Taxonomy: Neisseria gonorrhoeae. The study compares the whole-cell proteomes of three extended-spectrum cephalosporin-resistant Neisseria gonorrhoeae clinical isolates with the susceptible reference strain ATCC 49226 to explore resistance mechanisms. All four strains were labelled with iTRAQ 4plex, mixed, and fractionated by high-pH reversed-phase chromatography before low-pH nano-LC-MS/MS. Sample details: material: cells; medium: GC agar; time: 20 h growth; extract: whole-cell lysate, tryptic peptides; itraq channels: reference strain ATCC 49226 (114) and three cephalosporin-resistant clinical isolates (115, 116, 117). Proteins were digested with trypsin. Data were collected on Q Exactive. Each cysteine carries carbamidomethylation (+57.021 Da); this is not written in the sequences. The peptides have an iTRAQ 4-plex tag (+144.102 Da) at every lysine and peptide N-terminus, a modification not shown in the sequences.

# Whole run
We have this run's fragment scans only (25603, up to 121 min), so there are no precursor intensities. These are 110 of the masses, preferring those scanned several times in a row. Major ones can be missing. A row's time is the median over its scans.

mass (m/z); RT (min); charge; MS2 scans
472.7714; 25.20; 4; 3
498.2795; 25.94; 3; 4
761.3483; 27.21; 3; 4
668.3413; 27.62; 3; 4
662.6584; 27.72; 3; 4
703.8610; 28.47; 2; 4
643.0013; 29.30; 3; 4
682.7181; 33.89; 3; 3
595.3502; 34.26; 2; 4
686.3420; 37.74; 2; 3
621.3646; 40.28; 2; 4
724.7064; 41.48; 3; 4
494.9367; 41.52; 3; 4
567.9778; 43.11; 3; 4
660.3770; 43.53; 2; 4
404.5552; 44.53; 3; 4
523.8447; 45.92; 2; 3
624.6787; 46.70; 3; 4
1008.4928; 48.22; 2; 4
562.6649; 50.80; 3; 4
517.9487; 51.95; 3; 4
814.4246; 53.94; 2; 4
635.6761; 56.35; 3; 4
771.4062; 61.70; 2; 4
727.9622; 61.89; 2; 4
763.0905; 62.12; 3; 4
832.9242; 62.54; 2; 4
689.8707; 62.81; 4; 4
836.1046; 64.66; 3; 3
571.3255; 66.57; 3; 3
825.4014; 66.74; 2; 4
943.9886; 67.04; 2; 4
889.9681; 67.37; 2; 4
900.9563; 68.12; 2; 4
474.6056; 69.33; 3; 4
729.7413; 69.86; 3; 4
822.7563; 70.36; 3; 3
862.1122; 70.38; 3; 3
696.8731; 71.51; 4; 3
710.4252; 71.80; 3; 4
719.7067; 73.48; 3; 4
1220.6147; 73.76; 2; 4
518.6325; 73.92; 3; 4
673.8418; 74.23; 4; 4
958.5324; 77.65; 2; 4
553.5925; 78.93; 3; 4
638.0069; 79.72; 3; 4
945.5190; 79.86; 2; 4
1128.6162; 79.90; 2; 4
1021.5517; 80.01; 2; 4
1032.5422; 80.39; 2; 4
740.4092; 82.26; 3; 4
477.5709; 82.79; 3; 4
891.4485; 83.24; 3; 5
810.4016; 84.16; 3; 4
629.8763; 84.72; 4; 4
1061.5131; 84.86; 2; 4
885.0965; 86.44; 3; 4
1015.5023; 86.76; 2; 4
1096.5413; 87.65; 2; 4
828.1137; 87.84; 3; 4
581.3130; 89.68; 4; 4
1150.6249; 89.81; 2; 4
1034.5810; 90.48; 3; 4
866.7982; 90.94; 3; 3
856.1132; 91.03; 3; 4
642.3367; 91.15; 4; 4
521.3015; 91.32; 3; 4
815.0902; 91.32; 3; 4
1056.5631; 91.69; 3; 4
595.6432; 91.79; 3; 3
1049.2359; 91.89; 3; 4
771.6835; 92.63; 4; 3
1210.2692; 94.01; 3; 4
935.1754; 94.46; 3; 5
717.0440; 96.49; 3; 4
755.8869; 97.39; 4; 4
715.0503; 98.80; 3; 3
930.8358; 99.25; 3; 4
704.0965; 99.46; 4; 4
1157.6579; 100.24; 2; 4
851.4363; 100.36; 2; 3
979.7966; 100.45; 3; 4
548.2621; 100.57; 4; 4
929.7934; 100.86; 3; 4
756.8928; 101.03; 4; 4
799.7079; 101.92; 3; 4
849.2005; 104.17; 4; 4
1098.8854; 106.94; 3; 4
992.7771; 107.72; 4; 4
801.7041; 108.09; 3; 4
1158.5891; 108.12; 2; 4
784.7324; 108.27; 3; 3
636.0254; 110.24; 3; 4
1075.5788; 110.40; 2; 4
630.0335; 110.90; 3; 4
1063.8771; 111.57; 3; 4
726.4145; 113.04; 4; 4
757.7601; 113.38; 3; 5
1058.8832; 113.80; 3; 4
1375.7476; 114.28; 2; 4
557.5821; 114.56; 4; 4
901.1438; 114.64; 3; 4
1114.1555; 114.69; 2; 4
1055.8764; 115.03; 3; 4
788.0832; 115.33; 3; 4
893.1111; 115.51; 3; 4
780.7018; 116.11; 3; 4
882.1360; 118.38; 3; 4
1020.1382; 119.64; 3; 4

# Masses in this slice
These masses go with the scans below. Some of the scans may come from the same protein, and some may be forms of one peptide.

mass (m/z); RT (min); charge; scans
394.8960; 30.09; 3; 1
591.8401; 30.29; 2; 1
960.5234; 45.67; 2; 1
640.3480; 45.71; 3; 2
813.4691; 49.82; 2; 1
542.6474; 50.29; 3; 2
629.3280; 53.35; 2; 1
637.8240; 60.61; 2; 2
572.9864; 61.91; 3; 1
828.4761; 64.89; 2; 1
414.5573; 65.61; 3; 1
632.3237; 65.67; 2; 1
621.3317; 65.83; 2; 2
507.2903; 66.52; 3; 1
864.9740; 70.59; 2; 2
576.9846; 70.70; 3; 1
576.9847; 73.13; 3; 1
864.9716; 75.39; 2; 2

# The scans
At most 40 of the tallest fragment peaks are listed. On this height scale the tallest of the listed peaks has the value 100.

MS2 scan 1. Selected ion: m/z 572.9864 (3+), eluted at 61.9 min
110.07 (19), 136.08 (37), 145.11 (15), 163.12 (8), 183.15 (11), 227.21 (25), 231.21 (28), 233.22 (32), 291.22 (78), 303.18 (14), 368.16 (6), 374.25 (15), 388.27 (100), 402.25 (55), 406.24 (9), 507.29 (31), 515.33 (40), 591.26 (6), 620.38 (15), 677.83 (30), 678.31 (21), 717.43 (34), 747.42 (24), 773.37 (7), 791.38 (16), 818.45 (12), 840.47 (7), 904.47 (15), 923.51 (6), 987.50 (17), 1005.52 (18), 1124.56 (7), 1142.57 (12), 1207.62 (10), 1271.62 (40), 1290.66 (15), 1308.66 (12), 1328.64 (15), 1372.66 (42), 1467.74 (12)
Top hit: SAVIYSAYPLTDK at M+1
Certainty: 0.99
Source protein: ATP synthase subunit delta (atpH, Q5F4Z3)
Ions assigned:
136.08 → imm(Y)
145.11 → intact tag
291.22 → y1
303.18 → b2
374.25 → a3
402.25 → b3
406.24 → y2
507.29 → y3
515.33 → b4
620.38 → y4
717.43 → y5
747.42 → b6-H2O
818.45 → b7-H2O

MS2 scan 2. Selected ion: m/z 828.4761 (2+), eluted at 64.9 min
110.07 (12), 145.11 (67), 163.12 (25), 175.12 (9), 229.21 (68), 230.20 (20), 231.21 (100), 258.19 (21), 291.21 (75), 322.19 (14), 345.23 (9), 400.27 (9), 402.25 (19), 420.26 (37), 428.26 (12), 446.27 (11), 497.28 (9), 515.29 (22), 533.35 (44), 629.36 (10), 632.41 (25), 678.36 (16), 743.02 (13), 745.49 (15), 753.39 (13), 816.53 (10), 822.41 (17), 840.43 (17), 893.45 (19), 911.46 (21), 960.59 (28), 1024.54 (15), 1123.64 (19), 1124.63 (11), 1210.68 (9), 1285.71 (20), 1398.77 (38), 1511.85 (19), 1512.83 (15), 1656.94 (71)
Top hit: ISTSYGSALVLEK
Certainty: 0.99
Source protein: Yda (ESCNG_110041, A0AB74EQ56)
Ions assigned:
145.11 → intact tag
230.20 → a1
258.19 → b1
291.21 → y1
345.23 → b2
402.25 → y2-H2O
420.26 → y2
428.26 → b3-H2O
446.27 → b3
515.29 → b4-H2O
533.35 → y3
632.41 → y4
678.36 → b5-H2O
745.49 → y5
753.39 → b6
816.53 → y6
822.41 → b7-H2O
840.43 → b7
893.45 → b8-H2O
911.46 → b8
960.59 → y8
1024.54 → b9
1123.64 → y9
1210.68 → y10
1398.77 → y12

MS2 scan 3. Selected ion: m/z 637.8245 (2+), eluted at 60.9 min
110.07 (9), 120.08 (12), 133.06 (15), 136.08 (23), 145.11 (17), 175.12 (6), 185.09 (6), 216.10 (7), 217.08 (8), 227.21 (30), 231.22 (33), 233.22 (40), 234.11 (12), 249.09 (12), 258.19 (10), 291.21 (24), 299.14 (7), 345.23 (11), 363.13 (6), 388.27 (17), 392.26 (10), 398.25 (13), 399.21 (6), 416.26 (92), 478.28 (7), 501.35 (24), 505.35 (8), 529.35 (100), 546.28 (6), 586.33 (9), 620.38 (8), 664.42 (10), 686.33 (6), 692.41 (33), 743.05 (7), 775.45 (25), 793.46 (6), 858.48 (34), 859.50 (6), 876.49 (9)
Top hit: LSALYTTM(+15.99)TN
Certainty: 0.99
Source protein: ATP synthase subunit delta (atpH, Q5F4Z3)
Ions assigned:
133.06 → y1
136.08 → imm(Y)
145.11 → intact tag
216.10 → y2-H2O
217.08 → y2-NH3
234.11 → y2
249.09 → int. TM(+15.99)
258.19 → b1
345.23 → b2
363.13 → y3-H2O
388.27 → a3
398.25 → b3-H2O
416.26 → b3
501.35 → a4
529.35 → b4
664.42 → a5
692.41 → b5
775.45 → b6-H2O
793.46 → b6
876.49 → b7-H2O

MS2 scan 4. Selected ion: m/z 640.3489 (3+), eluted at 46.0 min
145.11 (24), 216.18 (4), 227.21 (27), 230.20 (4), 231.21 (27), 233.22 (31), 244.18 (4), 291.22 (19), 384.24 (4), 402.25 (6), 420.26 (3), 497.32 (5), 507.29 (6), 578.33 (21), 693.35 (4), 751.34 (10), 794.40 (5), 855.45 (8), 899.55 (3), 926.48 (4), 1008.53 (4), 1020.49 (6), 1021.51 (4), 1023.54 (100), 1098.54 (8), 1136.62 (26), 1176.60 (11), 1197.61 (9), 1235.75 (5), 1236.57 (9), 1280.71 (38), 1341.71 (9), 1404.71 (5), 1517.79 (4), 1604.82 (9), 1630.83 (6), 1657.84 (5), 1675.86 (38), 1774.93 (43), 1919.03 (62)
Top hit: VASLIDRPETN(+0.98)ASEK
Certainty: 0.99
Source protein: ATP synthase subunit delta (atpH, Q5F4Z3)
Ions assigned:
145.11 → intact tag
216.18 → a1
244.18 → b1
291.22 → y1
384.24 → b3-H2O
402.25 → b3
420.26 → y2
497.32 → b4-H2O
507.29 → y3
578.33 → y4
693.35 → y5
794.40 → y6
899.55 → b7
1020.49 → y8
1176.60 → y9
1341.71 → b11
1404.71 → y11
1517.79 → y12
1604.82 → y13
1657.84 → y14-H2O
1675.86 → y14
1919.03 → p

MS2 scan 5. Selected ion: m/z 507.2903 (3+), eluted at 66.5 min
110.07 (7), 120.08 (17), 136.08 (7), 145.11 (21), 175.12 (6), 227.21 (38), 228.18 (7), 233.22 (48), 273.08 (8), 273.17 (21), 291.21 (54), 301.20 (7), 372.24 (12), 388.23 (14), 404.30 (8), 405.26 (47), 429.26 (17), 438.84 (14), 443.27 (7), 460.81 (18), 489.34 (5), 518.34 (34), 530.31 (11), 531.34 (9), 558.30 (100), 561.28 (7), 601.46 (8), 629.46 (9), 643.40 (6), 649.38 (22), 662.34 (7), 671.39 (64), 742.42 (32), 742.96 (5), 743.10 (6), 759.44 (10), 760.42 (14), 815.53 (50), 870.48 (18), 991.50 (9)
Top hit: QVGELAQMLNK at M+1
Certainty: 0.99
Source protein: ATP synthase subunit delta (atpH, Q5F4Z3)
Ions assigned:
145.11 → intact tag
273.17 → b1
291.21 → y1
372.24 → b2
388.23 → y2-NH3
405.26 → y2
429.26 → b3
518.34 → y3
530.31 → a4
558.30 → b4
649.38 → y4
671.39 → b5
742.42 → b6
760.42 → y5-NH3
870.48 → b7

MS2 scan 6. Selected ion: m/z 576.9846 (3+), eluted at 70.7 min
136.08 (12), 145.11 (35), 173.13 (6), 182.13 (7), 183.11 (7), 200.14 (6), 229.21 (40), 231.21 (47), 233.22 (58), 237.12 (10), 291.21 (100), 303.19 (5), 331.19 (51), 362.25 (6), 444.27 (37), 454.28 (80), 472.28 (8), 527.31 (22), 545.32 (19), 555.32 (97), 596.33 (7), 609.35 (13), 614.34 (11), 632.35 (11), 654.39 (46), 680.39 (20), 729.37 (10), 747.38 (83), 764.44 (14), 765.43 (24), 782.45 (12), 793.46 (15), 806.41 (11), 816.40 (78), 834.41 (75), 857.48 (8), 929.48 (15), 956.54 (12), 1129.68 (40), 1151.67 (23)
Top hit: WITSDSIQVTYK
Certainty: 0.99
Source protein: Yda (ESCNG_110041, A0AB74EQ56)
Ions assigned:
136.08 → imm(Y)
145.11 → intact tag
291.21 → y1
303.19 → a1
331.19 → b1
444.27 → b2
454.28 → y2
527.31 → b3-H2O
545.32 → b3
555.32 → y3
614.34 → b4-H2O
632.35 → b4
654.39 → y4
729.37 → b5-H2O
747.38 → b5
764.44 → y5-H2O
765.43 → y5-NH3
782.45 → y5
806.41 → a6
816.40 → b6-H2O
834.41 → b6
929.48 → b7-H2O

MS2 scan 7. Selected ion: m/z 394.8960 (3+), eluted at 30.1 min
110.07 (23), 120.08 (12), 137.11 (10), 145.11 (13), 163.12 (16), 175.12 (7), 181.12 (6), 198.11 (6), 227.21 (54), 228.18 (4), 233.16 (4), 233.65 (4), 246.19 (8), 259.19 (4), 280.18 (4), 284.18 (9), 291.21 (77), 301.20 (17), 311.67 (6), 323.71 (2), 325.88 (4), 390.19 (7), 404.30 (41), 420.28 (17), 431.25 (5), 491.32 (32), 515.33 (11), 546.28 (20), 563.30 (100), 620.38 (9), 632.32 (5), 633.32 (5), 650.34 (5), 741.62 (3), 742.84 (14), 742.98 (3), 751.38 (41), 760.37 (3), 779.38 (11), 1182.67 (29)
Top hit: RFDSELK
Certainty: 0.99
Source protein: ATP synthase subunit delta (atpH, Q5F4Z3)
Ions assigned:
120.08 → imm(F)
145.11 → intact tag
291.21 → y1
390.19 → b5++
404.30 → y2
420.28 → a2
431.25 → b2-NH3
515.33 → y3-H2O
546.28 → b3-NH3
563.30 → b3
620.38 → y4
632.32 → b4-H2O
633.32 → b4-NH3
650.34 → b4
751.38 → a5
779.38 → b5
1182.67 → p

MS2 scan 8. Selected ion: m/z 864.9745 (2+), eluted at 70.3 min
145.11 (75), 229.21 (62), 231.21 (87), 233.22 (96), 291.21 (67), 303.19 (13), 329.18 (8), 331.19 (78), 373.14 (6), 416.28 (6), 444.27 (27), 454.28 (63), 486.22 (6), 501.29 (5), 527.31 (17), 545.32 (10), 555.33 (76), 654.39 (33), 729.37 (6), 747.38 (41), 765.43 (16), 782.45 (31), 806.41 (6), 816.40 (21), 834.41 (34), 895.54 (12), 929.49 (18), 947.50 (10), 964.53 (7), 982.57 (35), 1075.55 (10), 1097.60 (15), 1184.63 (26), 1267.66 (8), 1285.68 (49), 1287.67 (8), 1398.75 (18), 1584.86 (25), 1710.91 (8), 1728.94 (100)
Same neutral mass as scan 6, in a different charge state and at about the same time. The peaks in common include scan 6's b3, b5, b6, y1, y2, y3, y4 and y5.
Top hit: WITSDSIQVTYK
Certainty: 0.99
Source protein: Yda (ESCNG_110041, A0AB74EQ56)
Ions assigned:
145.11 → intact tag
291.21 → y1
303.19 → a1
329.18 → int. SIQ
331.19 → b1
416.28 → a2
444.27 → b2
454.28 → y2
527.31 → b3-H2O
545.32 → b3
555.33 → y3
654.39 → y4
729.37 → b5-H2O
747.38 → b5
765.43 → y5-NH3
782.45 → y5
816.40 → b6-H2O
834.41 → b6
895.54 → y6
929.49 → b7-H2O
947.50 → b7
982.57 → y7
1075.55 → b8
1097.60 → y8
1184.63 → y9
1267.66 → y10-H2O
1285.68 → y10
1398.75 → y11
1728.94 → p

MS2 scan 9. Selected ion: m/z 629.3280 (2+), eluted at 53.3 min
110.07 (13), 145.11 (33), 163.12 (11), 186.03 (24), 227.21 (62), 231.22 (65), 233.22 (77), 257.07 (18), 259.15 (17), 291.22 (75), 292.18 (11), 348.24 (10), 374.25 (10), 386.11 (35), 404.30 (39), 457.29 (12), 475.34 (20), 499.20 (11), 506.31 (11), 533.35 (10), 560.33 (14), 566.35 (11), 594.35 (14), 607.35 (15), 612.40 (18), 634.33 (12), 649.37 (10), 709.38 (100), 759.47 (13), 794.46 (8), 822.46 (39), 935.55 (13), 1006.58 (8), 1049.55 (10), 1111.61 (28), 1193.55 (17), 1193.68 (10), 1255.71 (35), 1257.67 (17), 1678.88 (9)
Top hit: FVQDWM(+15.99)K
Certainty: 0.60
Could also be: FDGMEELK at M+1 0.10
More than one peptide fits the precursor and some of the fragments.
Source protein: Yda (ESCNG_110041, A0AB74EQ56), if the peptide is right
Ions assigned for the first candidate:
145.11 → intact tag
291.22 → y1
292.18 → b1
374.25 → y2-CH4SO
560.33 → y3-CH4SO
634.33 → b4
Further peaks fit a co-eluting peptide: ALAGHDLLAAAQTGTGK, 3+, precursor 628.36. Ions: y2 348.24, b4 457.29, y4 506.31, b5 594.35, y5 607.35, b6 709.38, b7 822.46, b9 1006.58

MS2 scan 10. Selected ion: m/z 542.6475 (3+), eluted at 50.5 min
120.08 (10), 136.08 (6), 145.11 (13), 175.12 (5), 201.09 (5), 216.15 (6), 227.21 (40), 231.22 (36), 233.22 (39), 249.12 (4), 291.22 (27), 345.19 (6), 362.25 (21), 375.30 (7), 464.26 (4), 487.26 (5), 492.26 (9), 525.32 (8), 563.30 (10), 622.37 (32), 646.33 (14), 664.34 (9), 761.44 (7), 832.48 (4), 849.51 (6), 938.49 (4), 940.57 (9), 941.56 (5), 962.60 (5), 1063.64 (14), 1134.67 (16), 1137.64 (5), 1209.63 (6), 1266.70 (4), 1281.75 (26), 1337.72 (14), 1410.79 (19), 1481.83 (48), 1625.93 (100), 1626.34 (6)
Top hit: AEFATIARPYAK
Certainty: 0.99
Source protein: ATP synthase subunit delta (atpH, Q5F4Z3)
Ions assigned:
120.08 → imm(F)
136.08 → imm(Y)
145.11 → intact tag
216.15 → b1
291.22 → y1
345.19 → b2
362.25 → y2
464.26 → a3
492.26 → b3
525.32 → y3
563.30 → b4
622.37 → y4
646.33 → b5-H2O
664.34 → b5
761.44 → y5-NH3
832.48 → y6-NH3
849.51 → y6
962.60 → y7
1063.64 → y8
1134.67 → y9
1281.75 → y10
1410.79 → y11
1625.93 → p

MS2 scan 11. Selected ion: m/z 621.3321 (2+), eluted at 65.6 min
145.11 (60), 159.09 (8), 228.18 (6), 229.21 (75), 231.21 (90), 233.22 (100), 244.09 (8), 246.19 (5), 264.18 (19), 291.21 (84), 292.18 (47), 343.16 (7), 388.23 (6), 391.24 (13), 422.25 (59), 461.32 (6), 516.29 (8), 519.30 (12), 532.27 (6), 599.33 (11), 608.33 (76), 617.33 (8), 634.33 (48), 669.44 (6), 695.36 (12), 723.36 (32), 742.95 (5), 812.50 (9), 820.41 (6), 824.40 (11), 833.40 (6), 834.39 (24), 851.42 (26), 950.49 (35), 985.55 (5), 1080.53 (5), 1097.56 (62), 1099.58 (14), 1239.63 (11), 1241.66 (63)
Top hit: FVQDWMK
Certainty: 0.99
Source protein: Yda (ESCNG_110041, A0AB74EQ56)
Ions assigned:
145.11 → intact tag
159.09 → imm(W)
244.09 → int. QD
264.18 → a1
291.21 → y1
292.18 → b1
343.16 → int. VQD
391.24 → b2
422.25 → y2
519.30 → b3
608.33 → y3
634.33 → b4
723.36 → y4
820.41 → b5
833.40 → y5-H2O
834.39 → y5-NH3
851.42 → y5
950.49 → y6
1241.66 → p

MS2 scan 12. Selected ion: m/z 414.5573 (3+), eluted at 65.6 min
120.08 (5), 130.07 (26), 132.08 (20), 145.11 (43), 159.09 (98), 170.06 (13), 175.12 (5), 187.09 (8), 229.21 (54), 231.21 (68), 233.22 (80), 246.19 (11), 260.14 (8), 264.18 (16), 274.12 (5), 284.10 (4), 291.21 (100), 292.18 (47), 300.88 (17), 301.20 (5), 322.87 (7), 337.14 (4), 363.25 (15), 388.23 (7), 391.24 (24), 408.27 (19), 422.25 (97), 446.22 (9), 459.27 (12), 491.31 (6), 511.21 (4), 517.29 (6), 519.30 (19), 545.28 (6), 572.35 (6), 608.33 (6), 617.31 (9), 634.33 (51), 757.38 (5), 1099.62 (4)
The same neutral mass as scan 11, in a different charge state and at about the same time. Recurring here: that scan's b1, b2, b3, b4, y1, y2 and y3.
Top hit: FVQDWMK
Certainty: 0.99
Source protein: Yda (ESCNG_110041, A0AB74EQ56)
Ions assigned:
120.08 → imm(F)
145.11 → intact tag
159.09 → imm(W)
264.18 → a1
291.21 → y1
292.18 → b1
363.25 → a2
391.24 → b2
422.25 → y2
491.31 → a3
519.30 → b3
608.33 → y3
617.31 → b4-NH3
634.33 → b4

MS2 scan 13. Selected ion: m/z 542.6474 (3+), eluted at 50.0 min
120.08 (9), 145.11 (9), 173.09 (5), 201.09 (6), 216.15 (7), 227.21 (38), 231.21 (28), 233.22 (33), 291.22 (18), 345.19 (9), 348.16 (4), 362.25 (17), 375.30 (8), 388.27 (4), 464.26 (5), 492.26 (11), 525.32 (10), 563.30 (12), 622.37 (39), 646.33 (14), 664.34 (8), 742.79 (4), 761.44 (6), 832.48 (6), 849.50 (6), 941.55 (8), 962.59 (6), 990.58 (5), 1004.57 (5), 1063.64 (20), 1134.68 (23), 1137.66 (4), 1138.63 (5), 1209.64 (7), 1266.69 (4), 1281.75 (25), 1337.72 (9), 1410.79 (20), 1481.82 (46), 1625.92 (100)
The same precursor as scan 10. Shared peaks include that scan's y3, y4, y6, y7, y8, y9, y10 and y11.
Top hit: AEFATIARPYAK
Certainty: 0.99
Source protein: ATP synthase subunit delta (atpH, Q5F4Z3)
Ions assigned:
120.08 → imm(F)
145.11 → intact tag
173.09 → int. AT
216.15 → b1
291.22 → y1
345.19 → b2
348.16 → int. EFA
362.25 → y2
464.26 → a3
492.26 → b3
525.32 → y3
563.30 → b4
622.37 → y4
646.33 → b5-H2O
664.34 → b5
761.44 → y5-NH3
832.48 → y6-NH3
849.50 → y6
962.59 → y7
1004.57 → b8
1063.64 → y8
1134.68 → y9
1281.75 → y10
1410.79 → y11
1625.92 → p

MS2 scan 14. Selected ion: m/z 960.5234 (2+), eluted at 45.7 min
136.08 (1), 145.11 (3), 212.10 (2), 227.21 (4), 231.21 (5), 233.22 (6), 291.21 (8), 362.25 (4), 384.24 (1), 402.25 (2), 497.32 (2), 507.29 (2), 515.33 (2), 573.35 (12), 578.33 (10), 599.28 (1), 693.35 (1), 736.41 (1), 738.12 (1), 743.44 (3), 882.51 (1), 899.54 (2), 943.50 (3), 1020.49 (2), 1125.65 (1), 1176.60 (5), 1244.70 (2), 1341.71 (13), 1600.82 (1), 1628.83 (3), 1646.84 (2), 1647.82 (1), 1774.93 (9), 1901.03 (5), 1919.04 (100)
Top hit: VASLIDRPETN(+0.98)ASEK at M+1
Certainty: 0.90
Source protein: ATP synthase subunit delta (atpH, Q5F4Z3)
Ions assigned:
145.11 → intact tag
291.21 → y1
384.24 → b3-H2O
402.25 → b3
497.32 → b4-H2O
507.29 → y3
515.33 → b4
578.33 → y4
693.35 → y5
743.44 → b6
882.51 → b7-NH3
899.54 → b7
1020.49 → y8
1125.65 → b9
1176.60 → y9
1341.71 → b11
1628.83 → b14
1919.04 → p

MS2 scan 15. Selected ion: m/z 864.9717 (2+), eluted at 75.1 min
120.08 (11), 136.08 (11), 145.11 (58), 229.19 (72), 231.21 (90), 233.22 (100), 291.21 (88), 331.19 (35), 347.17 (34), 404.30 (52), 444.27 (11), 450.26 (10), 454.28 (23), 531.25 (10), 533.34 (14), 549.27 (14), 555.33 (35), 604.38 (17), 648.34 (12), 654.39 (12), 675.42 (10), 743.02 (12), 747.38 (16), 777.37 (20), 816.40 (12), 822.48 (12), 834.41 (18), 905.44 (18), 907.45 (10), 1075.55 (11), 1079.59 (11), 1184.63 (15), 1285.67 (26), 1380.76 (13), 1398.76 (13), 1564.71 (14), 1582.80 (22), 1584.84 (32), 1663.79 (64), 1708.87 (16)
Same neutral mass as scan 6, at another charge, but 4 min later. Recurring here: scan 6's b1, b2, b5, b6, y1, y2, y3 and y4.
Top hit: WITSDSIQVTYK
Certainty: 0.99
Source protein: Yda (ESCNG_110041, A0AB74EQ56)
Ions assigned:
136.08 → imm(Y)
145.11 → intact tag
291.21 → y1
331.19 → b1
444.27 → b2
454.28 → y2
555.33 → y3
654.39 → y4
747.38 → b5
816.40 → b6-H2O
834.41 → b6
1075.55 → b8
1079.59 → y8-H2O
1184.63 → y9
1285.67 → y10
1398.76 → y11

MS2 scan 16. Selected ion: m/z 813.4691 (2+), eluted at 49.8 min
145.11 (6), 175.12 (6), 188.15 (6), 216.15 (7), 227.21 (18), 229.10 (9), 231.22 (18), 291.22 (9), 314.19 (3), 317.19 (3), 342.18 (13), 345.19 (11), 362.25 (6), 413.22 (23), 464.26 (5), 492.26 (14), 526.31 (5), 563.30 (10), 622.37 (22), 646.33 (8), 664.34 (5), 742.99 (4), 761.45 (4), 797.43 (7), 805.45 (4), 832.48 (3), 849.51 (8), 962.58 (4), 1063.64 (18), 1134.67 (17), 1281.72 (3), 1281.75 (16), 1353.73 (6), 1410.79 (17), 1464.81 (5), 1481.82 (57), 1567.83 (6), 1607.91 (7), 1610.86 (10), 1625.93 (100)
The same neutral mass as scan 10, at another charge. Recurring here: that scan's y1, y2, y4, y6, y8, y9, y10 and y11.
Top hit: AEFATIARPYAK
Certainty: 0.99
Source protein: ATP synthase subunit delta (atpH, Q5F4Z3)
Ions assigned:
145.11 → intact tag
188.15 → a1
216.15 → b1
291.22 → y1
317.19 → a2
345.19 → b2
362.25 → y2
464.26 → a3
492.26 → b3
563.30 → b4
622.37 → y4
646.33 → b5-H2O
664.34 → b5
761.45 → y5-NH3
832.48 → y6-NH3
849.51 → y6
1063.64 → y8
1134.67 → y9
1281.75 → y10
1410.79 → y11
1625.93 → p

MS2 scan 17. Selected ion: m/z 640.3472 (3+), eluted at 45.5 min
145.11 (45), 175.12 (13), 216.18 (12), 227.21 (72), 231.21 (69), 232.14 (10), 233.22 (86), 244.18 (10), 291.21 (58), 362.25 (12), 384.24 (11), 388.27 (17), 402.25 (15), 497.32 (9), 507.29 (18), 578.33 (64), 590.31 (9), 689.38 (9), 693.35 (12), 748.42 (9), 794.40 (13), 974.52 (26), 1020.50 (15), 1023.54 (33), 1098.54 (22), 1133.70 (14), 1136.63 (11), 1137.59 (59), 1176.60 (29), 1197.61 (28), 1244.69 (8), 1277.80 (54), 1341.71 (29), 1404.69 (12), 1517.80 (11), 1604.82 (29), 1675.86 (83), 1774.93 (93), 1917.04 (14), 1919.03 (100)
The same precursor as scan 4. The peaks in common include scan 4's y4, y5, y6, y8, y9, y12, y13 and y14.
Top hit: VASLIDRPETN(+0.98)ASEK
Certainty: 0.99
Source protein: ATP synthase subunit delta (atpH, Q5F4Z3)
Ions assigned:
145.11 → intact tag
216.18 → a1
244.18 → b1
291.21 → y1
384.24 → b3-H2O
402.25 → b3
497.32 → b4-H2O
507.29 → y3
578.33 → y4
693.35 → y5
794.40 → y6
1020.50 → y8
1176.60 → y9
1341.71 → b11
1517.80 → y12
1604.82 → y13
1675.86 → y14
1919.03 → p

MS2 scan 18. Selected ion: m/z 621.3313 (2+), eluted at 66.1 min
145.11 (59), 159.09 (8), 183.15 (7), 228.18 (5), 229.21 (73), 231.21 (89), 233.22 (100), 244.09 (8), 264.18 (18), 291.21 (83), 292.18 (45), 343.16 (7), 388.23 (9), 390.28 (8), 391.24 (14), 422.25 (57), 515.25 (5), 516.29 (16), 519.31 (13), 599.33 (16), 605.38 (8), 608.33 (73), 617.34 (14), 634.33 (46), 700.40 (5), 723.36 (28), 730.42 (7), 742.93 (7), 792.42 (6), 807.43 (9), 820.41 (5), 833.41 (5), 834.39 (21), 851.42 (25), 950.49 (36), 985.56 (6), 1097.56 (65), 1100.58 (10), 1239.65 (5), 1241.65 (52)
The same precursor as scan 11. Recurring here: that scan's b4, b5, y1, y2, y3, y4, y5 and y6.
Top hit: FVQDWMK
Certainty: 0.99
Source protein: Yda (ESCNG_110041, A0AB74EQ56)
Ions assigned:
145.11 → intact tag
159.09 → imm(W)
244.09 → int. QD
264.18 → a1
291.21 → y1
292.18 → b1
343.16 → int. VQD
391.24 → b2
422.25 → y2
519.31 → b3
608.33 → y3
634.33 → b4
723.36 → y4
792.42 → a5
820.41 → b5
833.41 → y5-H2O
834.39 → y5-NH3
851.42 → y5
950.49 → y6
1241.65 → p

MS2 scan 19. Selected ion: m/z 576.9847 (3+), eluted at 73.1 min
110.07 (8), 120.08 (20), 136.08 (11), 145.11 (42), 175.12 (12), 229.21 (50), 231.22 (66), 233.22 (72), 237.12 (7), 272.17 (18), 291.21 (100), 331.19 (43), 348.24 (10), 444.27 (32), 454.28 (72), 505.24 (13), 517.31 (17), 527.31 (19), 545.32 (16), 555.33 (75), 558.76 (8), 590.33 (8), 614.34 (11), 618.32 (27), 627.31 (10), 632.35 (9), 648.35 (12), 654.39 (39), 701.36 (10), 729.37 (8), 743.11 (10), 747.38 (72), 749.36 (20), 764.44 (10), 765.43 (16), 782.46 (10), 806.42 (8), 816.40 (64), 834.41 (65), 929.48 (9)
The same precursor as scan 6, but 2 min later. The peaks in common include scan 6's b3, b4, b5, b6, y1, y2, y3 and y4.
Top hit: WITSDSIQVTYK
Certainty: 0.99
Source protein: Yda (ESCNG_110041, A0AB74EQ56)
Ions assigned:
136.08 → imm(Y)
145.11 → intact tag
291.21 → y1
331.19 → b1
444.27 → b2
454.28 → y2
527.31 → b3-H2O
545.32 → b3
555.33 → y3
614.34 → b4-H2O
632.35 → b4
654.39 → y4
729.37 → b5-H2O
747.38 → b5
764.44 → y5-H2O
765.43 → y5-NH3
806.42 → a6
816.40 → b6-H2O
834.41 → b6
929.48 → b7-H2O

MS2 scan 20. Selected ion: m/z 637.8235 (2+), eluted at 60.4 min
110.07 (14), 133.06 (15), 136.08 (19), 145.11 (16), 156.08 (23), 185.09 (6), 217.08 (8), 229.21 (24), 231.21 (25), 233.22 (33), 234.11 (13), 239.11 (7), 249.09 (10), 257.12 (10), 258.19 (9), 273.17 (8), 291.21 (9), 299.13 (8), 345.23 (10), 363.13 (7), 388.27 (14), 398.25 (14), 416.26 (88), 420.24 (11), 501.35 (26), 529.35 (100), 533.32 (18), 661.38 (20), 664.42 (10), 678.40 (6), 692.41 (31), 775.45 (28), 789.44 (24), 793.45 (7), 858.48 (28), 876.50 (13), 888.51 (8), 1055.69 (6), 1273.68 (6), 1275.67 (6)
The same precursor as scan 3. Recurring here: scan 3's b1, b2, b3, b4, b5, b6, y1 and y2.
Top hit: LSALYTTM(+15.99)TN
Certainty: 0.99
Source protein: ATP synthase subunit delta (atpH, Q5F4Z3)
Ions assigned:
133.06 → y1
136.08 → imm(Y)
145.11 → intact tag
217.08 → y2-NH3
234.11 → y2
249.09 → int. TM(+15.99)
258.19 → b1
345.23 → b2
363.13 → y3-H2O
388.27 → a3
398.25 → b3-H2O
416.26 → b3
501.35 → a4
529.35 → b4
664.42 → a5
692.41 → b5
775.45 → b6-H2O
793.45 → b6
876.50 → b7-H2O
Further peaks fit a co-eluting peptide: QFLQQVMTH, 2+, precursor 638.34. Ions: y1 156.08, y2 257.12, b2 420.24, b3 533.32, b4 661.38, b5 789.44, b6 888.51

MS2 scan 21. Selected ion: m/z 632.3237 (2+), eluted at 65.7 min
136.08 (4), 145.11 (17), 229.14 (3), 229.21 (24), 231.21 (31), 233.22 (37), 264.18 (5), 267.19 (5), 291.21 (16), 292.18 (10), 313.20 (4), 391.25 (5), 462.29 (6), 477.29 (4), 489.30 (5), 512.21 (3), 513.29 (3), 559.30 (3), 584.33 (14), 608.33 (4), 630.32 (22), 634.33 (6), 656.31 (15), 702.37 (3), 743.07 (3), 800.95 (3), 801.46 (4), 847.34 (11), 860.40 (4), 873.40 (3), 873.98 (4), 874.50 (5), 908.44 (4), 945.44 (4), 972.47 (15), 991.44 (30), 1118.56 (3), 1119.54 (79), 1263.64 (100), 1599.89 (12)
Top hit: FVQDWMK + a sodium ion in place of a proton (+21.982 Da) (site open)
Certainty: 0.40
Source protein: Yda (ESCNG_110041, A0AB74EQ56), if the peptide is right
Ions assigned:
145.11 → intact tag
264.18 → a1
291.21 → y1
292.18 → b1
391.25 → b2
608.33 → y3
656.31 → b4
873.40 → y5
972.47 → y6
1263.64 → p

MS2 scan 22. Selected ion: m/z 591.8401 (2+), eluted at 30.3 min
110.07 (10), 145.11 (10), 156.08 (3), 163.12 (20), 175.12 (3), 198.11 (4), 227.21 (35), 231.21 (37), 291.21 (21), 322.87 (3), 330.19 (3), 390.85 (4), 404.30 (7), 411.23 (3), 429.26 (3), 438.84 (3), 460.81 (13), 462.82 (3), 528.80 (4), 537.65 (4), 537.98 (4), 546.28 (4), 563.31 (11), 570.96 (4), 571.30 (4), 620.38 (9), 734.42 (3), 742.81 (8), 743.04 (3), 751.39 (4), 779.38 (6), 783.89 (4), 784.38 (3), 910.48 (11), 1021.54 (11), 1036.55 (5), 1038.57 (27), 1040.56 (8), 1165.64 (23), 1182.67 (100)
Same neutral mass as scan 7, at another charge and at about the same time. Recurring here: that scan's b3, b5, y1, y2 and y4.
Top hit: RFDSELK
Certainty: 0.90
Source protein: ATP synthase subunit delta (atpH, Q5F4Z3)
Ions assigned:
145.11 → intact tag
291.21 → y1
404.30 → y2
546.28 → b3-NH3
563.31 → b3
620.38 → y4
751.39 → a5
779.38 → b5
1182.67 → p

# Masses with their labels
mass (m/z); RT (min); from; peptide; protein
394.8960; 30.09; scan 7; RFDSELK; atpH
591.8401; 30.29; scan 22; RFDSELK; atpH
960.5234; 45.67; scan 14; VASLIDRPETN(+0.98)ASEK at M+1; atpH
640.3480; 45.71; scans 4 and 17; VASLIDRPETN(+0.98)ASEK; atpH
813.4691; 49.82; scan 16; AEFATIARPYAK; atpH
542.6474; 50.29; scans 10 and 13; AEFATIARPYAK; atpH
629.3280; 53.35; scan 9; FVQDWM(+15.99)K (uncertain); Yda (A0AB74EQ56), if the peptide is right
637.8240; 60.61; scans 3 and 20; LSALYTTM(+15.99)TN; atpH
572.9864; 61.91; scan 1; SAVIYSAYPLTDK at M+1; atpH
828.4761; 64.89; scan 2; ISTSYGSALVLEK; Yda (A0AB74EQ56)
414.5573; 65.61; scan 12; FVQDWMK; Yda (A0AB74EQ56)
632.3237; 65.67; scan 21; FVQDWMK plus a sodium ion in place of a proton (+21.982 Da), site not determined (only a guess); Yda (A0AB74EQ56), if the peptide is right
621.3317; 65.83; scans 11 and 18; FVQDWMK; Yda (A0AB74EQ56)
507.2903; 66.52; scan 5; QVGELAQMLNK at M+1; atpH
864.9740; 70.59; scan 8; WITSDSIQVTYK; Yda (A0AB74EQ56)
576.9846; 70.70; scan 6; WITSDSIQVTYK; Yda (A0AB74EQ56)
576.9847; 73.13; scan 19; WITSDSIQVTYK; Yda (A0AB74EQ56)
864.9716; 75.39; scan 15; WITSDSIQVTYK; Yda (A0AB74EQ56)

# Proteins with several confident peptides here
- Scans 1, 3, 4, 5, 7, 10, 13, 14, 16, 17, 20 and 22: 6 peptides of ATP synthase subunit delta (atpH, Q5F4Z3). These scans cover residues 2-13, 44-58, 108-138 and 168-177 of its 177 residues.
- Scans 2, 6, 8, 11, 12, 15, 18 and 19: 3 peptides of Yda (ESCNG_110041, A0AB74EQ56). These scans cover residues 48-54, 164-176 and 193-204 of its 204 residues. Scans 9 and 21 may belong here too.